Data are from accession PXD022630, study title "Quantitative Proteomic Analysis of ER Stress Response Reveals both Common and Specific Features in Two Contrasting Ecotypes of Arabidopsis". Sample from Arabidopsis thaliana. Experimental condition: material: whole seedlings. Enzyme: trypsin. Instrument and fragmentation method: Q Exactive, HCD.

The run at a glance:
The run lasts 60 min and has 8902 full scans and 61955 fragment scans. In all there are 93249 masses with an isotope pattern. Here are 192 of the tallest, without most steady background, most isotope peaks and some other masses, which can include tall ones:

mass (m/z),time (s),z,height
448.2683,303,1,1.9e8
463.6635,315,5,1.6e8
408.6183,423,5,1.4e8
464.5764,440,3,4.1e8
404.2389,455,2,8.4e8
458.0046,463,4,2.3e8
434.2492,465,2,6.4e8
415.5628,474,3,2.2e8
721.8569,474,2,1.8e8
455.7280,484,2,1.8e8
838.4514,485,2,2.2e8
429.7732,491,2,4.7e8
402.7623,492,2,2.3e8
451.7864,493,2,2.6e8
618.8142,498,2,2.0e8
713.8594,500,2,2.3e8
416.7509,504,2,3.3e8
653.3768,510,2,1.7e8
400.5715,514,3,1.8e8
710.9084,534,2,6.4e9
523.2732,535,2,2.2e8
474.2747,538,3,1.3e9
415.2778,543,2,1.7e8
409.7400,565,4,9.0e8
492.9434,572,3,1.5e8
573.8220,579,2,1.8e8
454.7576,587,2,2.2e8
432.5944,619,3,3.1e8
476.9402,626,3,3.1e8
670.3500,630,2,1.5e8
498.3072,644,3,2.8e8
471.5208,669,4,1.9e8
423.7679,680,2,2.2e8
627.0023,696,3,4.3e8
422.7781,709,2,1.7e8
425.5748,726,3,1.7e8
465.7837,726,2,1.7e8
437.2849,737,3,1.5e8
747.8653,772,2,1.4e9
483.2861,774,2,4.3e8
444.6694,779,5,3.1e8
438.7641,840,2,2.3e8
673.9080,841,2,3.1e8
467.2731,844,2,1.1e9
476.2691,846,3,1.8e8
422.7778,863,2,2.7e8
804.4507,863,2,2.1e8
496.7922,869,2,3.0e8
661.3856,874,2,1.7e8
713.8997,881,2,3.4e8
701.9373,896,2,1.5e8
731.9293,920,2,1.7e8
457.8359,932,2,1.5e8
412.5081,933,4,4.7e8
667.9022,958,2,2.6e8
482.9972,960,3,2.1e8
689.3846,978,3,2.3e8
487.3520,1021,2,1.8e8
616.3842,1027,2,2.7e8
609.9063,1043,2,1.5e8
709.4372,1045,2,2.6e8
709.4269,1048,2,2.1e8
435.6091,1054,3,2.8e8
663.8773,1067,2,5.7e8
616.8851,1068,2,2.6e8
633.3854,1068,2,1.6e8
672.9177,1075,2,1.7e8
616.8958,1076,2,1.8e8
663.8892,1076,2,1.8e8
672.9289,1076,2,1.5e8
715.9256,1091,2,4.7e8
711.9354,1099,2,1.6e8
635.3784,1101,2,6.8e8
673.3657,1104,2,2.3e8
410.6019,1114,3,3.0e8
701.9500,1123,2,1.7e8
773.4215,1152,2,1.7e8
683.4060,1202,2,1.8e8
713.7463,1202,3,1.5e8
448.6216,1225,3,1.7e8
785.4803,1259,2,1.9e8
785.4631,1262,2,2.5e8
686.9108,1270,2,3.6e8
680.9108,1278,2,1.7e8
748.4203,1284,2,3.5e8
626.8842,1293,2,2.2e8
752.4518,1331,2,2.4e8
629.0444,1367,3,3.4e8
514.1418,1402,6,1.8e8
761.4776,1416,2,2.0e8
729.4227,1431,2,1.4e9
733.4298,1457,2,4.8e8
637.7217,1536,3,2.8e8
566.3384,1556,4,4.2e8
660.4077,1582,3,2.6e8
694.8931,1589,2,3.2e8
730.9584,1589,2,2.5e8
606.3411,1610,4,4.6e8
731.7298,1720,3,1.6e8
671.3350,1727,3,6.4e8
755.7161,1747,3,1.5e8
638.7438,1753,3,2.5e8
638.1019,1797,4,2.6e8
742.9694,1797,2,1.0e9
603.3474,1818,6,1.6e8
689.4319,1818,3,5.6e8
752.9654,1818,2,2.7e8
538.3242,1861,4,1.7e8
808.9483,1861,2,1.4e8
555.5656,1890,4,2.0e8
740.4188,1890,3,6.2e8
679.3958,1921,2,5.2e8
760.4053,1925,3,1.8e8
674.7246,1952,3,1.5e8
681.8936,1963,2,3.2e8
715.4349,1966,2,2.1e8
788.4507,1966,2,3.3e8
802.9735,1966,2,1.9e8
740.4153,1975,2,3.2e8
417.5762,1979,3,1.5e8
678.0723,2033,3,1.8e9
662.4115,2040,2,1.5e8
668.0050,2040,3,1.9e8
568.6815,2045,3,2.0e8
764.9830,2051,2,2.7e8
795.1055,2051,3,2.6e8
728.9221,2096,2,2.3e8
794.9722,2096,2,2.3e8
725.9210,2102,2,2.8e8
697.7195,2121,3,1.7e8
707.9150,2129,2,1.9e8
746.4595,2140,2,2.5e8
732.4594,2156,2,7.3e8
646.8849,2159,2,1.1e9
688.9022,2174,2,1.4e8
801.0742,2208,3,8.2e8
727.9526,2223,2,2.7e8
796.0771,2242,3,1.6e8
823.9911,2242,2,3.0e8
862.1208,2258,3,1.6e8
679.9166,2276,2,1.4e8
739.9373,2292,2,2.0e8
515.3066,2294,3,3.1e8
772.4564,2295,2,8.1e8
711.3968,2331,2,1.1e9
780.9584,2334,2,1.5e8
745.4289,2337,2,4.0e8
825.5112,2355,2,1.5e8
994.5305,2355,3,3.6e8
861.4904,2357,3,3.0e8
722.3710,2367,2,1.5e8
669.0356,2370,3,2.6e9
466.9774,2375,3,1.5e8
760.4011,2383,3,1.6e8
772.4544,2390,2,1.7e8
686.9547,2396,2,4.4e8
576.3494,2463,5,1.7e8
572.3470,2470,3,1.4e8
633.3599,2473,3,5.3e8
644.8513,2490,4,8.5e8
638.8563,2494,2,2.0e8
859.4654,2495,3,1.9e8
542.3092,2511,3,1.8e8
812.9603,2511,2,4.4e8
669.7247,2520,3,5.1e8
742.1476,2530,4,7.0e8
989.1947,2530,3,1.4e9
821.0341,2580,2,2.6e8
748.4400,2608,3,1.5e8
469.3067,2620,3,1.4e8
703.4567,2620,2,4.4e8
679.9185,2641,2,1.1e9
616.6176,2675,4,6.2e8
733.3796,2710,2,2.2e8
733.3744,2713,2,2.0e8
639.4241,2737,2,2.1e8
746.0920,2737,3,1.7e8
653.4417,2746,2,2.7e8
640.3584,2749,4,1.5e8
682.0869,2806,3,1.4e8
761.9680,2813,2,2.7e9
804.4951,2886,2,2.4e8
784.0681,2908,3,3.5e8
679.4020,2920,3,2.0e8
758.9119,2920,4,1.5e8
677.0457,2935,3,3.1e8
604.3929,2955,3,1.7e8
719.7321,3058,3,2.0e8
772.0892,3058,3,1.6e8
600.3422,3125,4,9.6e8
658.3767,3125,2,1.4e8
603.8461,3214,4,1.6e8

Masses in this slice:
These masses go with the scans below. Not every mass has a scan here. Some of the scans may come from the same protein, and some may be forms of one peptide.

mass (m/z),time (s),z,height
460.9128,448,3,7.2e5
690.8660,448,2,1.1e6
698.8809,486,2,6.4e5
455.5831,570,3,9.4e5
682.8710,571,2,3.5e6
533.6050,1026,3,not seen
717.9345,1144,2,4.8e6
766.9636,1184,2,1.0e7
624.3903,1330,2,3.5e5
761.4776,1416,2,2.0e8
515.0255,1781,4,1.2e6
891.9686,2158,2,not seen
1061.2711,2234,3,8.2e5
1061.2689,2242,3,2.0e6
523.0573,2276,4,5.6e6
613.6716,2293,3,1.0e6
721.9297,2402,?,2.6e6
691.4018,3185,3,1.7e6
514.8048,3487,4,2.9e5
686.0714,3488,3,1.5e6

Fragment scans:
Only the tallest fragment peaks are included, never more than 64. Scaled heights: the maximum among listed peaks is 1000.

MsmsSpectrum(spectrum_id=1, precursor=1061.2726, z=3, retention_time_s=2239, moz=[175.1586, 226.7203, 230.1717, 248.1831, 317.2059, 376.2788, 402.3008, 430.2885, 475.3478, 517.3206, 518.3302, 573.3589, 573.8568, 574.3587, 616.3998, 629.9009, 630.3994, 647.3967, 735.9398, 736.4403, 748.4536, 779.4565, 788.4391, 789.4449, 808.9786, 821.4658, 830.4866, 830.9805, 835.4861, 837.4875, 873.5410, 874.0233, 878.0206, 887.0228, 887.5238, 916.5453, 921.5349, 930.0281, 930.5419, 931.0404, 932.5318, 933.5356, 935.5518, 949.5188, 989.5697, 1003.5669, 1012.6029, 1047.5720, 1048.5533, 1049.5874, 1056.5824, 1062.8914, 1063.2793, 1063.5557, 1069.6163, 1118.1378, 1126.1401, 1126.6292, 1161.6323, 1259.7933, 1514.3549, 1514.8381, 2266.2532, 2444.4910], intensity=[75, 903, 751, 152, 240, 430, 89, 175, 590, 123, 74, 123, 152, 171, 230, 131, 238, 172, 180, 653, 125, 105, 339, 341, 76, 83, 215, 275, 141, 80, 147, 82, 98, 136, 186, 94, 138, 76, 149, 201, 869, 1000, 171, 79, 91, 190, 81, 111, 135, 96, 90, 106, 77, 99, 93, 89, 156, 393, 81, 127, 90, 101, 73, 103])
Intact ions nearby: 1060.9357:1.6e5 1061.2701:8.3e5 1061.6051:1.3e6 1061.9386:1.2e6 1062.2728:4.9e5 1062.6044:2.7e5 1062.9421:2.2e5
Labelled peaks: y1 (376.2788) | y2 (475.3478) | y4 (647.3967) | y5 (748.4536) | y6 (835.4861) | y7 (932.5318) | y8 (1047.5720) | b1 (317.2059) | b2 (430.2885) | b3 (517.3206) | b4 (616.3998) | b6 (788.4391) | b7++ (573.3589) | b8++ (629.9009) | b10++ (735.9398) | b11++ (779.4565) | b14++ (930.0281) | b12-NH3++ (821.4658) | b13-NH3++ (878.0206) | b14-NH3++ (921.5349) | a2 (402.3008) | cleaved tag (230.1717) | b3 iso1 (518.3302) | b7++ iso1 (573.8568) | b7++ iso2 (574.3587) | b6 iso1 (789.4449) | b14++ iso1 (930.5419) | b14++ iso2 (931.0404) | y7 iso1 (933.5356)
Proposed sequence: (+229.16)-SISVGDK(+229.16)LPDSTLSYLDPSTGDVK(+229.16) - secure
Protein: Peroxiredoxin-2E, chloroplastic (PRXIIE, Q949U7)

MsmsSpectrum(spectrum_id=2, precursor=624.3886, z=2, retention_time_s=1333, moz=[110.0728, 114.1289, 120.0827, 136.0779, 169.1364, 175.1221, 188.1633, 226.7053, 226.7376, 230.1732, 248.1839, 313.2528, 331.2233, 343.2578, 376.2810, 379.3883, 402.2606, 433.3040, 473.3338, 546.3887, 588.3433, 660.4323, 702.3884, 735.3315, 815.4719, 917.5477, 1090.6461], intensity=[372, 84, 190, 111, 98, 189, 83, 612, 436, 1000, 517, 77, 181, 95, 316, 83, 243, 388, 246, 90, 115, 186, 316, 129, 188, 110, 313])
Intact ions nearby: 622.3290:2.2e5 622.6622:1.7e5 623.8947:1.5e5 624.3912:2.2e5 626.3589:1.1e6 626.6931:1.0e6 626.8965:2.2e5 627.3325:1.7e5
Labelled peaks: y1 (376.2810) | y2 (433.3040) | y3 (546.3887) | y4 (660.4323) | y6 (917.5477) | b1 (331.2233) | b2 (402.2606) | b3 (588.3433) | b4 (702.3884) | b5 (815.4719) | cleaved tag (230.1732)
Proposed sequence: (+229.16)-TAWNIGK(+229.16) - secure
Protein: Uncharacterized protein AT4g13220 (F17N18.110, Q9SVQ5)

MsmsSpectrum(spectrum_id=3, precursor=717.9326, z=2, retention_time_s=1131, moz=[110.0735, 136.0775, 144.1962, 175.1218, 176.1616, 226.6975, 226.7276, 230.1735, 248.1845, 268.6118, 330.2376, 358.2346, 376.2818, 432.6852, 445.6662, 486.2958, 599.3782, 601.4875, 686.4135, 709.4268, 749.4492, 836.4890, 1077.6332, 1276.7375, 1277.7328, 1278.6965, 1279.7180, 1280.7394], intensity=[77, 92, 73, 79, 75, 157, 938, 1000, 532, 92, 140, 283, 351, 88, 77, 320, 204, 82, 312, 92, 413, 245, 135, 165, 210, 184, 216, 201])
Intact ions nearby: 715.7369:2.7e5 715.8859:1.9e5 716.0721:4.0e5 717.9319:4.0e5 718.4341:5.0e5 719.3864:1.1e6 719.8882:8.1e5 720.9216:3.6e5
Labelled peaks: y1 (376.2818) | y4 (749.4492) | y5 (836.4890) | y7 (1077.6332) | b1 (358.2346) | b2 (486.2958) | b3 (599.3782) | b4 (686.4135) | a1 (330.2376) | parent-NH3++ (709.4268) | cleaved tag (230.1735)
Proposed sequence: (+229.16)-QQLSPEFK(+229.16) - secure
Protein: Glutathione S-transferase T3 (GSTT3, Q9FHE1) (or a close relative)

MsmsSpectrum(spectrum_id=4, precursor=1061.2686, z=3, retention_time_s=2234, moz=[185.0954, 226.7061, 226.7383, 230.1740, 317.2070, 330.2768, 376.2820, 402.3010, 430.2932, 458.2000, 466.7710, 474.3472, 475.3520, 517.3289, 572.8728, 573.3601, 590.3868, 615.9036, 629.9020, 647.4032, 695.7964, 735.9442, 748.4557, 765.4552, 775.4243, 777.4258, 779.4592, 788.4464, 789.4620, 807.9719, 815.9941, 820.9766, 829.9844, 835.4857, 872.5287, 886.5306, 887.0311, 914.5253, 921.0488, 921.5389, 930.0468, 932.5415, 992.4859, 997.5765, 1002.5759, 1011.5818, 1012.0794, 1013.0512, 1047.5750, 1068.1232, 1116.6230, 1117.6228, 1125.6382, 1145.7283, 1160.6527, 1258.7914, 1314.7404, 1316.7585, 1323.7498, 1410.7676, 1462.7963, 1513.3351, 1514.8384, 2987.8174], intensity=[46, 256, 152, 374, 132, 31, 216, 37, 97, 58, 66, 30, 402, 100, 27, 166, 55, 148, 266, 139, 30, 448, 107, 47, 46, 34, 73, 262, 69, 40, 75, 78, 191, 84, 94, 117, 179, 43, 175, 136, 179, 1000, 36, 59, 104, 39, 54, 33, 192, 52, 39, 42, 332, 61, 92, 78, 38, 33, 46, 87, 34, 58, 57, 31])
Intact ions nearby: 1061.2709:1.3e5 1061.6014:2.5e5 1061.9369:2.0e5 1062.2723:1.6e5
The same precursor as scan 1 and at about the same time. Recurring here: scan 1's b14++, y1, y2, y4, y5, y6, y7 and y8.
Labelled peaks: y1 (376.2820) | y2 (475.3520) | y3 (590.3868) | y4 (647.4032) | y5 (748.4557) | y6 (835.4857) | y7 (932.5415) | y7++ (466.7710) | y8 (1047.5750) | y9 (1160.6527) | y11 (1410.7676) | b1 (317.2070) | b2 (430.2932) | b3 (517.3289) | b6 (788.4464) | b7++ (573.3601) | b8 (1258.7914) | b8++ (629.9020) | b10++ (735.9442) | b11++ (779.4592) | b12++ (829.9844) | b13++ (886.5306) | b14++ (930.0468) | b15++ (1011.5818) | b16++ (1068.1232) | b17++ (1125.6382) | y7-H2O (914.5253) | b12-H2O++ (820.9766) | b14-H2O++ (921.0488) | b14-NH3++ (921.5389) | b15-H2O++ (1002.5759) | b17-H2O++ (1116.6230) | a2 (402.3010) | internal PS (185.0954) | internal PSTGD (458.2000) | cleaved tag (230.1740) | b6 iso1 (789.4620) | b13++ iso1 (887.0311) | b15++ iso1 (1012.0794)
Proposed sequence: (+229.16)-SISVGDK(+229.16)LPDSTLSYLDPSTGDVK(+229.16) - secure
Protein: Peroxiredoxin-2E, chloroplastic (PRXIIE, Q949U7)

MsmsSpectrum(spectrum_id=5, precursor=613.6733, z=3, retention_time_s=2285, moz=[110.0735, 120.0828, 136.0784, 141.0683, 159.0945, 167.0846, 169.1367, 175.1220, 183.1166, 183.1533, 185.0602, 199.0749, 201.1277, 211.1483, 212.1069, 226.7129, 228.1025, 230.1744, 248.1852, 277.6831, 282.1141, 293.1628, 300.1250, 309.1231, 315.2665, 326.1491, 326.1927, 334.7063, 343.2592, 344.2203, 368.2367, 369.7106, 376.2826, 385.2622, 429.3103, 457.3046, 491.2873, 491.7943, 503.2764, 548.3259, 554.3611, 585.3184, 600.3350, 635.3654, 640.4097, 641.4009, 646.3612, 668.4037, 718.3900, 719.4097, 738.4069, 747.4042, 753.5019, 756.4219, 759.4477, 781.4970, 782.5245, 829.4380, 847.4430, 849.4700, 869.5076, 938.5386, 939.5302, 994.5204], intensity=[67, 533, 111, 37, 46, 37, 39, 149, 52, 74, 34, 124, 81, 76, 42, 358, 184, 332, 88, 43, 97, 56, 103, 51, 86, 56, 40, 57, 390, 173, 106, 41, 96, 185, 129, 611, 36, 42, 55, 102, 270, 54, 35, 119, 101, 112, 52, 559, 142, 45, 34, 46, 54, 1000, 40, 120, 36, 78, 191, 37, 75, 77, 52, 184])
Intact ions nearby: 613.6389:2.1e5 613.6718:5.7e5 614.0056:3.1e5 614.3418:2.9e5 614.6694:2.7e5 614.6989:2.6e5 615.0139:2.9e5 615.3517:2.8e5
Labelled peaks: y1 (175.1220) | y3 (385.2622) | y4 (548.3259) | y5 (635.3654) | b1 (343.2592) | b3 (554.3611) | b4 (668.4037) | b5 (781.4970) | y3-NH3 (368.2367) | y6-CH4SO (718.3900) | y7-CH4SO (847.4430) | y8-CH4SO (994.5204) | a1 (315.2665) | a4 (640.4097) | a5 (753.5019) | internal PNN (326.1491) | Imm-F (120.0828) | Imm-Y (136.0784) | cleaved tag (230.1744)
Proposed sequence: (+229.16)-LPNNLFEM(+15.99)SYPLR - secure
Protein: Protein RETICULATA-RELATED 1, chloroplastic (AN1_LOCUS23219, A0A654G4D5)

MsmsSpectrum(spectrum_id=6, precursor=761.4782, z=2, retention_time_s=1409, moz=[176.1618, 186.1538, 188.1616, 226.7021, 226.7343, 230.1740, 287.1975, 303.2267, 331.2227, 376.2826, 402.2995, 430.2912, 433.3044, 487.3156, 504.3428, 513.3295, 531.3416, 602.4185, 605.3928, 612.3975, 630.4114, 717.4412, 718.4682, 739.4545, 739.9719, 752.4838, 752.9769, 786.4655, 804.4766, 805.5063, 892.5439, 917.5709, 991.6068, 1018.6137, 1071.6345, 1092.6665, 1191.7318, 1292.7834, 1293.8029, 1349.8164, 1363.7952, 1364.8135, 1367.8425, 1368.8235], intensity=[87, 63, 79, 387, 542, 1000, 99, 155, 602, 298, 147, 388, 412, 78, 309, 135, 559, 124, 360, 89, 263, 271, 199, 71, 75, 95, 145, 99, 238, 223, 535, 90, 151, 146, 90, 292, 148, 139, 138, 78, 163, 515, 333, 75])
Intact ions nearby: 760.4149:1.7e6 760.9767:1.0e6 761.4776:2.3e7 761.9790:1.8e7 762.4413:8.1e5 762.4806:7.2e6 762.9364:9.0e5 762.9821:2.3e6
Labelled peaks: y1 (376.2826) | y2 (433.3044) | y3 (504.3428) | y4 (605.3928) | y5 (718.4682) | y6 (805.5063) | y7 (892.5439) | y8 (991.6068) | y9 (1092.6665) | y10 (1191.7318) | b1 (331.2227) | b2 (430.2912) | b3 (531.3416) | b4 (630.4114) | b5 (717.4412) | b6 (804.4766) | b7 (917.5709) | b8 (1018.6137) | y3-NH3 (487.3156) | b3-H2O (513.3295) | b4-H2O (612.3975) | b6-H2O (786.4655) | b9-H2O (1071.6345) | a1 (303.2267) | a2 (402.2995) | a4 (602.4185) | parent-H2O++ (752.4838) | parent-NH3++ (752.9769) | cleaved tag (230.1740)
Proposed sequence: (+229.16)-TVTVSSLTAGK(+229.16) - secure
Protein: Peroxiredoxin-2E, chloroplastic (PRXIIE, Q949U7)

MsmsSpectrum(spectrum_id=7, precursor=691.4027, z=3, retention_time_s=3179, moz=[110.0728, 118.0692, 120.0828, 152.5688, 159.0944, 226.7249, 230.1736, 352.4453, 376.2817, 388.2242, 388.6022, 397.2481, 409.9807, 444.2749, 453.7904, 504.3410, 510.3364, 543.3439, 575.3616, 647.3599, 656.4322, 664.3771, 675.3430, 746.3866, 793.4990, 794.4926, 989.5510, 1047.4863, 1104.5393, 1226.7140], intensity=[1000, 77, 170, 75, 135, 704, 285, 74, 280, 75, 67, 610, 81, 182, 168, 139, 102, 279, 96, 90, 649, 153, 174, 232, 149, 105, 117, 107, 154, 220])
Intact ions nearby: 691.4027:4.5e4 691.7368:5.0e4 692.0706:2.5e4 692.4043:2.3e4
Labelled peaks: y1 (376.2817) | y2 (504.3410) | y3 (664.3771) | b2 (444.2749) | b3 (543.3439) | b4 (656.4322) | b5 (793.4990) | b5++ (397.2481) | b6++ (453.7904) | b7++ (510.3364) | y3-NH3 (647.3599) | y6-CH4SO (989.5510) | Imm-H (110.0728) | cleaved tag (230.1736) | b5 iso1 (794.4926)
Proposed sequence: (+229.16)-VDVIHILEM(+15.99)LC(+57.02)QK(+229.16) - secure
Protein: Probable galactinol--sucrose galactosyltransferase 5 (RFS5, Q9FND9)

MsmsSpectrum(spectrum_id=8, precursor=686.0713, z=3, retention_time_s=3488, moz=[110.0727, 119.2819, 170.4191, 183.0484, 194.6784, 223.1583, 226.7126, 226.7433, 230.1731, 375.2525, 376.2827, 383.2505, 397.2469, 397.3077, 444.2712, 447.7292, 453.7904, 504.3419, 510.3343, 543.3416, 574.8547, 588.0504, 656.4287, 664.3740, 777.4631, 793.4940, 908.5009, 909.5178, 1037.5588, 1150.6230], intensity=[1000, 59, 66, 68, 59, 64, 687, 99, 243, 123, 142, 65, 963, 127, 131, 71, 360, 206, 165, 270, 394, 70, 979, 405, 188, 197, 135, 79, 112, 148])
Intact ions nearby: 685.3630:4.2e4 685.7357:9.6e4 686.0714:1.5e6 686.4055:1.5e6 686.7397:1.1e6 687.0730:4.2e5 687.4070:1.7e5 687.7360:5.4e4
Relative to scan 7, this peptide measures about 15.99 Da lighter. Shared peaks include scan 7's b4, b5, b5++, b6++, b7++, y1, y2 and y3.
Labelled peaks: y1 (376.2827) | y2 (504.3419) | y3 (664.3740) | y4 (777.4631) | y5 (908.5009) | y6 (1037.5588) | y7 (1150.6230) | b2 (444.2712) | b3 (543.3416) | b4 (656.4287) | b5 (793.4940) | b5++ (397.2469) | b6++ (453.7904) | b7++ (510.3343) | b8++ (574.8547) | Imm-H (110.0727) | cleaved tag (230.1731) | y5 iso1 (909.5178)
Proposed sequence: (+229.16)-VDVIHILEMLC(+57.02)QK(+229.16) - secure
Protein: Probable galactinol--sucrose galactosyltransferase 5 (RFS5, Q9FND9)

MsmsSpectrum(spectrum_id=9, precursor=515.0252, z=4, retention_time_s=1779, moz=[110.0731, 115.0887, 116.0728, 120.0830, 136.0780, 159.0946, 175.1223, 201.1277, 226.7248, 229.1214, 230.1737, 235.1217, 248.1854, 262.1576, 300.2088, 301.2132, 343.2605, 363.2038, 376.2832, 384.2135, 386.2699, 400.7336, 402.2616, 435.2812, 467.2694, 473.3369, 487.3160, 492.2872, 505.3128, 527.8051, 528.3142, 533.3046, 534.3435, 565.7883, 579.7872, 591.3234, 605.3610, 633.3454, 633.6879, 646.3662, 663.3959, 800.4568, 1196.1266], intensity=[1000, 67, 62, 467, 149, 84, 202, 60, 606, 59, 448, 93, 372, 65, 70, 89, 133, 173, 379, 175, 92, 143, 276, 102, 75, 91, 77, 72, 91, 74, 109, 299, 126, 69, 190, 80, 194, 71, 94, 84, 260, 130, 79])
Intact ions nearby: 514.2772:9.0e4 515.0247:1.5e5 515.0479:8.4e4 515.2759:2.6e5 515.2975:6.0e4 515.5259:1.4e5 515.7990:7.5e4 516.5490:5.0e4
Labelled peaks: y1 (175.1223) | y3 (435.2812) | y4 (534.3435) | y5 (663.3959) | y6 (800.4568) | y6++ (400.7336) | b1 (301.2132) | b2 (402.2616) | b3 (533.3046) | b5++ (384.2135) | b8++ (579.7872) | y5-NH3 (646.3662) | a3 (505.3128) | internal EV-CO (201.1277) | internal EV (229.1214) | internal PH (235.1217) | Imm-H (110.0731) | Imm-F (120.0830) | cleaved tag (230.1737)
Proposed sequence: (+229.16)-ATMPHFDEVHEVLFR - secure
Protein: Glutathione S-transferase T3 (GSTT3, Q9FHE1)

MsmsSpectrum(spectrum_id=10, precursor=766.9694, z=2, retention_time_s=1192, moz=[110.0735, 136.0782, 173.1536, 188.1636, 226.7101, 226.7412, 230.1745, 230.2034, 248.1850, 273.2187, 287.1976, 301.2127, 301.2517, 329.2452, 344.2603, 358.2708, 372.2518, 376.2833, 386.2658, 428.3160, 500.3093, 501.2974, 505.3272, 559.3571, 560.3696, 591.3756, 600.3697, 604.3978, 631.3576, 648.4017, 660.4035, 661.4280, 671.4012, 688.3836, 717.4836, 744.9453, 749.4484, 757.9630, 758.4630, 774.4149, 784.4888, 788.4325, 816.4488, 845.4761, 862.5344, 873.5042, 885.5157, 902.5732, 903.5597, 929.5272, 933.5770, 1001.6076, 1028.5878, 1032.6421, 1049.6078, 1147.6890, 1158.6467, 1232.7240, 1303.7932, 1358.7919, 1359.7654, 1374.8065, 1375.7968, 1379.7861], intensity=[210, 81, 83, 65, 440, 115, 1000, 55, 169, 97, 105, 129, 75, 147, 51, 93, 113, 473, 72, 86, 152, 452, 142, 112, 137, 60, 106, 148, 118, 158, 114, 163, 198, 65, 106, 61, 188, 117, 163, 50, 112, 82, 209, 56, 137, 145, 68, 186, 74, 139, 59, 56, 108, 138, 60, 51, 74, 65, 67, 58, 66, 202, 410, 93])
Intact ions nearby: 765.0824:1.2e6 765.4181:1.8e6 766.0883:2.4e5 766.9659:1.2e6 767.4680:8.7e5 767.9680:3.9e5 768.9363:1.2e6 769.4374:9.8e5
Labelled peaks: y1 (376.2833) | y2 (505.3272) | y3 (604.3978) | y4 (717.4836) | y6 (902.5732) | y9 (1232.7240) | b1 (301.2127) | b2 (372.2518) | b3 (500.3093) | b4 (631.3576) | b5 (688.3836) | b6 (816.4488) | b7 (929.5272) | b8 (1028.5878) | y1-H2O (358.2708) | a1 (273.2187) | a2 (344.2603) | parent-H2O++ (757.9630) | cleaved tag (230.1745) | parent-H2O++ iso1 (758.4630)
Proposed sequence: (+229.16)-AAQMGQIVEK(+229.16) - probable
Protein: Double-stranded DNA-binding family protein (PDCD5, F4I354)

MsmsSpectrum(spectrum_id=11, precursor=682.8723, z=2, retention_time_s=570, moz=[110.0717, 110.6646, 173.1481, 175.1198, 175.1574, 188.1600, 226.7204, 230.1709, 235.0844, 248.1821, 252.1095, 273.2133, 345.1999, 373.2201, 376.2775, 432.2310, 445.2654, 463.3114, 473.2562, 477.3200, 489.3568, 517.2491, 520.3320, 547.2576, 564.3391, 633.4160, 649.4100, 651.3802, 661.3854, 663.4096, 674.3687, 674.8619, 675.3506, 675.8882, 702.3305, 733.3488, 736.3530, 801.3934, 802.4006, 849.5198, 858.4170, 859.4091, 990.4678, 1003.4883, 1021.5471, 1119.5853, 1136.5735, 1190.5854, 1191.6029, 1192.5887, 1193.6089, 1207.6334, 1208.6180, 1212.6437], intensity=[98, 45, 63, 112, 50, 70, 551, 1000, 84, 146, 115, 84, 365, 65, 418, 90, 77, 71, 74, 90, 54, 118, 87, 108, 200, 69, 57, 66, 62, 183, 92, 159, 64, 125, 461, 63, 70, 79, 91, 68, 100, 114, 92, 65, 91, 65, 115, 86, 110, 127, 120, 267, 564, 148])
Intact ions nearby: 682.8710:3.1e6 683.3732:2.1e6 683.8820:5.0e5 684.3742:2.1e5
Labelled peaks: y1 (376.2775) | y3 (564.3391) | y4 (663.4096) | b1 (345.1999) | b2 (473.2562) | b4 (702.3305) | b5 (801.3934) | b6 (858.4170) | a2 (445.2654) | cleaved tag (230.1709)
Proposed sequence: (+229.16)-DQNDVGMK(+229.16) - secure
Protein: Probable galactinol--sucrose galactosyltransferase 5 (RFS5, Q9FND9)

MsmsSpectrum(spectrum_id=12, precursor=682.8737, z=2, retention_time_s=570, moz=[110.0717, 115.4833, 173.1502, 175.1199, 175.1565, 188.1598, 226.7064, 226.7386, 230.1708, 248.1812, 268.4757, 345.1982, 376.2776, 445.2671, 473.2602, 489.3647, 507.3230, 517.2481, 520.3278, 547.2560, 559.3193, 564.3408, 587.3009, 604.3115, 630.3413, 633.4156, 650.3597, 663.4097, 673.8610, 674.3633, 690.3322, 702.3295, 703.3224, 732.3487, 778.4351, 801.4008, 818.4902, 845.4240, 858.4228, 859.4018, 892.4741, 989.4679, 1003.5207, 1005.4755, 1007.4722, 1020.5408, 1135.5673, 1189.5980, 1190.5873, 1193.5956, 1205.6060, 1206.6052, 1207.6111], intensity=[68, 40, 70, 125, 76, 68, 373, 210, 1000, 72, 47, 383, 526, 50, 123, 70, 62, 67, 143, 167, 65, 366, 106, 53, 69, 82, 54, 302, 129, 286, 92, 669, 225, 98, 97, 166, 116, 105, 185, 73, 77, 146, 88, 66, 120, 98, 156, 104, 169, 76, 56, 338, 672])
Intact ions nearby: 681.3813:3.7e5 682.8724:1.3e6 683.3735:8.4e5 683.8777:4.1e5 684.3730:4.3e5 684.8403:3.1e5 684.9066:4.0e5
The same precursor as scan 11 and at about the same time. Shared peaks include scan 11's b1, b2, b4, b5, b6, y1, y3 and y4.
Labelled peaks: y1 (376.2776) | y2 (507.3230) | y3 (564.3408) | y4 (663.4097) | y5 (778.4351) | y6 (892.4741) | y7 (1020.5408) | b1 (345.1982) | b2 (473.2602) | b3 (587.3009) | b4 (702.3295) | b5 (801.4008) | b6 (858.4228) | b7 (989.4679) | y7-NH3 (1003.5207) | a2 (445.2671) | parent-H2O++ (673.8610) | parent-NH3++ (674.3633) | cleaved tag (230.1708) | b4 iso1 (703.3224)
Proposed sequence: (+229.16)-DQNDVGMK(+229.16) - secure
Protein: Probable galactinol--sucrose galactosyltransferase 5 (RFS5, Q9FND9)

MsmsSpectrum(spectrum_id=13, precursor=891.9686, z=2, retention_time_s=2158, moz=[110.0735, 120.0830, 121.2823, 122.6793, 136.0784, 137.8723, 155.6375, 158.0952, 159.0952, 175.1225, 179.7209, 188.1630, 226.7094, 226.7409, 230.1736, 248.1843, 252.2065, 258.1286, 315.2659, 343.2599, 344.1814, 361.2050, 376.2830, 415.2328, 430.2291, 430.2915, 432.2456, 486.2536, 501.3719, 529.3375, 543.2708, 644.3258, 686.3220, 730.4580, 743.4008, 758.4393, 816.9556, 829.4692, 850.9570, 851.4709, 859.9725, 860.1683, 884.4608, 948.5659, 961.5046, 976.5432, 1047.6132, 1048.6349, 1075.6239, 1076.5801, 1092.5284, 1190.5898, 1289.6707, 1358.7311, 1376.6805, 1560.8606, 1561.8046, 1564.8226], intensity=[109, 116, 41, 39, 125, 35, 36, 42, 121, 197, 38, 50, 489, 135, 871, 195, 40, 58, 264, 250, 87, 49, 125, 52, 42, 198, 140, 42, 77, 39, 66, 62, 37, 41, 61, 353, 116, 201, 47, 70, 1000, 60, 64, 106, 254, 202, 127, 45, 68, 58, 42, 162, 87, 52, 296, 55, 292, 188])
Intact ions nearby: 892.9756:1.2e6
Labelled peaks: y1 (175.1225) | y2 (361.2050) | y3 (432.2456) | b1 (343.2599) | b2 (430.2915) | b5 (758.4393) | b6 (829.4692) | b7 (976.5432) | b8 (1075.6239) | y1-NH3 (158.0952) | y2-NH3 (344.1814) | y4-H2O (543.2708) | y5-CH4SO (644.3258) | y6-CH4SO (743.4008) | y8-CH4SO (961.5046) | y10-CH4SO (1190.5898) | y12-CH4SO (1376.6805) | b11-CH4SO (1358.7311) | a1 (315.2659) | a3 (501.3719) | a8 (1047.6132) | parent-CH4SO++ (859.9725) | Imm-F (120.0830) | Imm-W (159.0952) | cleaved tag (230.1736)
Proposed sequence: (+229.16)-ISVNDAFVM(+15.99)EAWR - secure
Protein: Peroxiredoxin-2E, chloroplastic (PRXIIE, Q949U7)

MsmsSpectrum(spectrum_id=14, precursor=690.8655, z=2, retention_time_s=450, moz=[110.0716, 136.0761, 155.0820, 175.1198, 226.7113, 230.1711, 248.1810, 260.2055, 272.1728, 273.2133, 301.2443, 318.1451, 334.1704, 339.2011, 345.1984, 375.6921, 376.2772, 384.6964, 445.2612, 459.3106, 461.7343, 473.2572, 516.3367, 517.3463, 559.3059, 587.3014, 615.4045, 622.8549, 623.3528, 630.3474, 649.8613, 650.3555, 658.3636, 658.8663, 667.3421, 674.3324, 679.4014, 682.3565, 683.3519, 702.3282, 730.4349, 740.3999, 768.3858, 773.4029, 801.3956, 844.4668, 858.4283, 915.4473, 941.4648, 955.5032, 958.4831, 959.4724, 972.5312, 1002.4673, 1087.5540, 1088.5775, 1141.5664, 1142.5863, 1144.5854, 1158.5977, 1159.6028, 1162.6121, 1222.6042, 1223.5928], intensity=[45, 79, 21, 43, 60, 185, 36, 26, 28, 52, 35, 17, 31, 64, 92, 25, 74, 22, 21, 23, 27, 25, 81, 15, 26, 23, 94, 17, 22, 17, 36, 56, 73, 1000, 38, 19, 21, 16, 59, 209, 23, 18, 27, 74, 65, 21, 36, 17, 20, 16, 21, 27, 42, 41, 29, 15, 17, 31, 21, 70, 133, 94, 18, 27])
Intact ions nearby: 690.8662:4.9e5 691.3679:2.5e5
Relative to scan 12, this peptide measures about 15.98 Da heavier. Shared peaks include that scan's b1, b2, b3, b4, b5 and y1. Shifted by that mass: that scan's y4 to 679.4014.
Labelled peaks: y1 (376.2772) | y4 (679.4014) | b1 (345.1984) | b2 (473.2572) | b3 (587.3014) | b4 (702.3282) | b5 (801.3956) | y2-CH4SO (459.3106) | y3-CH4SO (516.3367) | y4-CH4SO (615.4045) | y5-CH4SO (730.4349) | y6-CH4SO (844.4668) | y7-CH4SO (972.5312) | b7-CH4SO (941.4648) | a2 (445.2612) | a3 (559.3059) | a4 (674.3324) | a5 (773.4029) | parent-CH4SO++ (658.8663) | parent-NH3++ (682.3565) | cleaved tag (230.1711) | y3-CH4SO iso1 (517.3463)
Proposed sequence: (+229.16)-DQNDVGM(+15.99)K(+229.16) - probable
Protein: Probable galactinol--sucrose galactosyltransferase 5 (RFS5, Q9FND9)

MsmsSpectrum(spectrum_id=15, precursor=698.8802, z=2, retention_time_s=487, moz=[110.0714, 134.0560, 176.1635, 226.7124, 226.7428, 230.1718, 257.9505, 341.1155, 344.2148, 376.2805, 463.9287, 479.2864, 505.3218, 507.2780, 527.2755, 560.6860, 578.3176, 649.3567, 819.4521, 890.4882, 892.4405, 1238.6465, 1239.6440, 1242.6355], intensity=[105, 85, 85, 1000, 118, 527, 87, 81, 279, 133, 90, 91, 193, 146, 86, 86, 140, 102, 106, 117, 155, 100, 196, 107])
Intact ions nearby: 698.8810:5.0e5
Labelled peaks: y1 (376.2805) | y2 (505.3218) | y5 (819.4521) | y6 (890.4882) | y7++ (527.2755) | b1 (344.2148) | b2 (507.2780) | b3 (578.3176) | b4 (649.3567) | b6 (892.4405) | a2 (479.2864) | cleaved tag (230.1718)
Proposed sequence: (+229.16)-NYAAQDEK(+229.16) - probable
Protein: Ribonuclease H2 subunit B (At4g20325, A8MRG8)

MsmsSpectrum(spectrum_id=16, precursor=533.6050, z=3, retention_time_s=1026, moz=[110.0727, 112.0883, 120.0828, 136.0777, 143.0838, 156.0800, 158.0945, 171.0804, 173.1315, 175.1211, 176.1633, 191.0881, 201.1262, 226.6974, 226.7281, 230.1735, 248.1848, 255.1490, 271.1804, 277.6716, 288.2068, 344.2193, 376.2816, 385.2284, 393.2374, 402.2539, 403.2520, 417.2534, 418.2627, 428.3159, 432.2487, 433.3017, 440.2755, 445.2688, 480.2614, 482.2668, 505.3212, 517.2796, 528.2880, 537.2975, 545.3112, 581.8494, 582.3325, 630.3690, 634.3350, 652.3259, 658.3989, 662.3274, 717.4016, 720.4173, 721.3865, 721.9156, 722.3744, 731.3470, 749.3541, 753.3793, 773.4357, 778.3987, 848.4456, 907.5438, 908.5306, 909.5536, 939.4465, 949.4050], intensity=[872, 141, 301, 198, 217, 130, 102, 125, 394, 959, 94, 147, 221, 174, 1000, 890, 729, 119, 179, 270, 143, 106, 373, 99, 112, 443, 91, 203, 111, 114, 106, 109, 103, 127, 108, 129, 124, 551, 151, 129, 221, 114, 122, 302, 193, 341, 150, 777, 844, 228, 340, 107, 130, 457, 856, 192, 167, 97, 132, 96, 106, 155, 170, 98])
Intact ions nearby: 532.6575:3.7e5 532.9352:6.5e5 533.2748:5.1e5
Labelled peaks: y1 (175.1211) | y2 (288.2068) | y3 (402.2539) | y4 (517.2796) | y5 (630.3690) | y6 (717.4016) | y7 (848.4456) | b2 (418.2627) | b4 (662.3274) | b5 (749.3541) | y1-NH3 (158.0945) | y2-NH3 (271.1804) | y3-NH3 (385.2284) | b5-H2O (731.3470) | a4 (634.3350) | Imm-R-NH3 (112.0883) | cleaved tag (230.1735) | y3 iso1 (403.2520)
Proposed sequence: (+229.16)-TSDESMSIDNLR with an M+2 precursor - secure
Protein: Glutamate NMDA receptor subunit epsilon-1, putative (DUF3598) (BFA1, F4J1U2)

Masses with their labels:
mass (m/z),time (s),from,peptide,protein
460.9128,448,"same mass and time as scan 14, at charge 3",(+229.16)-DQNDVGM(+15.99)K(+229.16),RFS5
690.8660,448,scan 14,(+229.16)-DQNDVGM(+15.99)K(+229.16),RFS5
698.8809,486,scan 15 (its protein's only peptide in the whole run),(+229.16)-NYAAQDEK(+229.16),Ribonuclease H2 subunit B (A8MRG8) (rests on one peptide)
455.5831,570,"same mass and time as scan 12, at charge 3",(+229.16)-DQNDVGMK(+229.16),RFS5
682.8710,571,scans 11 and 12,(+229.16)-DQNDVGMK(+229.16),RFS5
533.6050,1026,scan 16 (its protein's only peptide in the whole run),(+229.16)-TSDESMSIDNLR with an M+2 precursor,BFA1 (rests on one peptide)
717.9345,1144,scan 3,(+229.16)-QQLSPEFK(+229.16),GSTT3 (or a close relative)
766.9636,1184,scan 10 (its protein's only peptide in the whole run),(+229.16)-AAQMGQIVEK(+229.16),PDCD5 (rests on one peptide)
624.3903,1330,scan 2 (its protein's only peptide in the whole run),(+229.16)-TAWNIGK(+229.16),F17N18.110 (rests on one peptide)
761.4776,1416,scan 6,(+229.16)-TVTVSSLTAGK(+229.16),PRXIIE
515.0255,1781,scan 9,(+229.16)-ATMPHFDEVHEVLFR,GSTT3
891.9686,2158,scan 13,(+229.16)-ISVNDAFVM(+15.99)EAWR,PRXIIE
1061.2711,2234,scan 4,(+229.16)-SISVGDK(+229.16)LPDSTLSYLDPSTGDVK(+229.16),PRXIIE
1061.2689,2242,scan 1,(+229.16)-SISVGDK(+229.16)LPDSTLSYLDPSTGDVK(+229.16),PRXIIE
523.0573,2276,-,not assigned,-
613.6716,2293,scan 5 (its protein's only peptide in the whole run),(+229.16)-LPNNLFEM(+15.99)SYPLR,"Protein RETICULATA-RELATED 1, chloroplastic (A0A654G4D5) (rests on one peptide)"
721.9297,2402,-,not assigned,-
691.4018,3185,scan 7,(+229.16)-VDVIHILEM(+15.99)LC(+57.02)QK(+229.16),RFS5
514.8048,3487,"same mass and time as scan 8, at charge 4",(+229.16)-VDVIHILEMLC(+57.02)QK(+229.16),RFS5
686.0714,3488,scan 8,(+229.16)-VDVIHILEMLC(+57.02)QK(+229.16),RFS5

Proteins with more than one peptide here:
- Scans 1, 4, 6 and 13: 3 peptides of Peroxiredoxin-2E, chloroplastic (PRXIIE, Q949U7). These scans cover residues 72-106 and 147-159 of its 234 residues.
- Scans 3 and 9: 2 peptides of Glutathione S-transferase T3 (GSTT3, Q9FHE1). These scans cover residues 39-46 and 207-221 of its 590 residues. 1 of the peptides could also come from a close relative.
- Scans 7, 8, 11, 12 and 14: 2 peptides of Probable galactinol--sucrose galactosyltransferase 5 (RFS5, Q9FND9). These scans cover residues 309-316 and 412-424 of its 783 residues.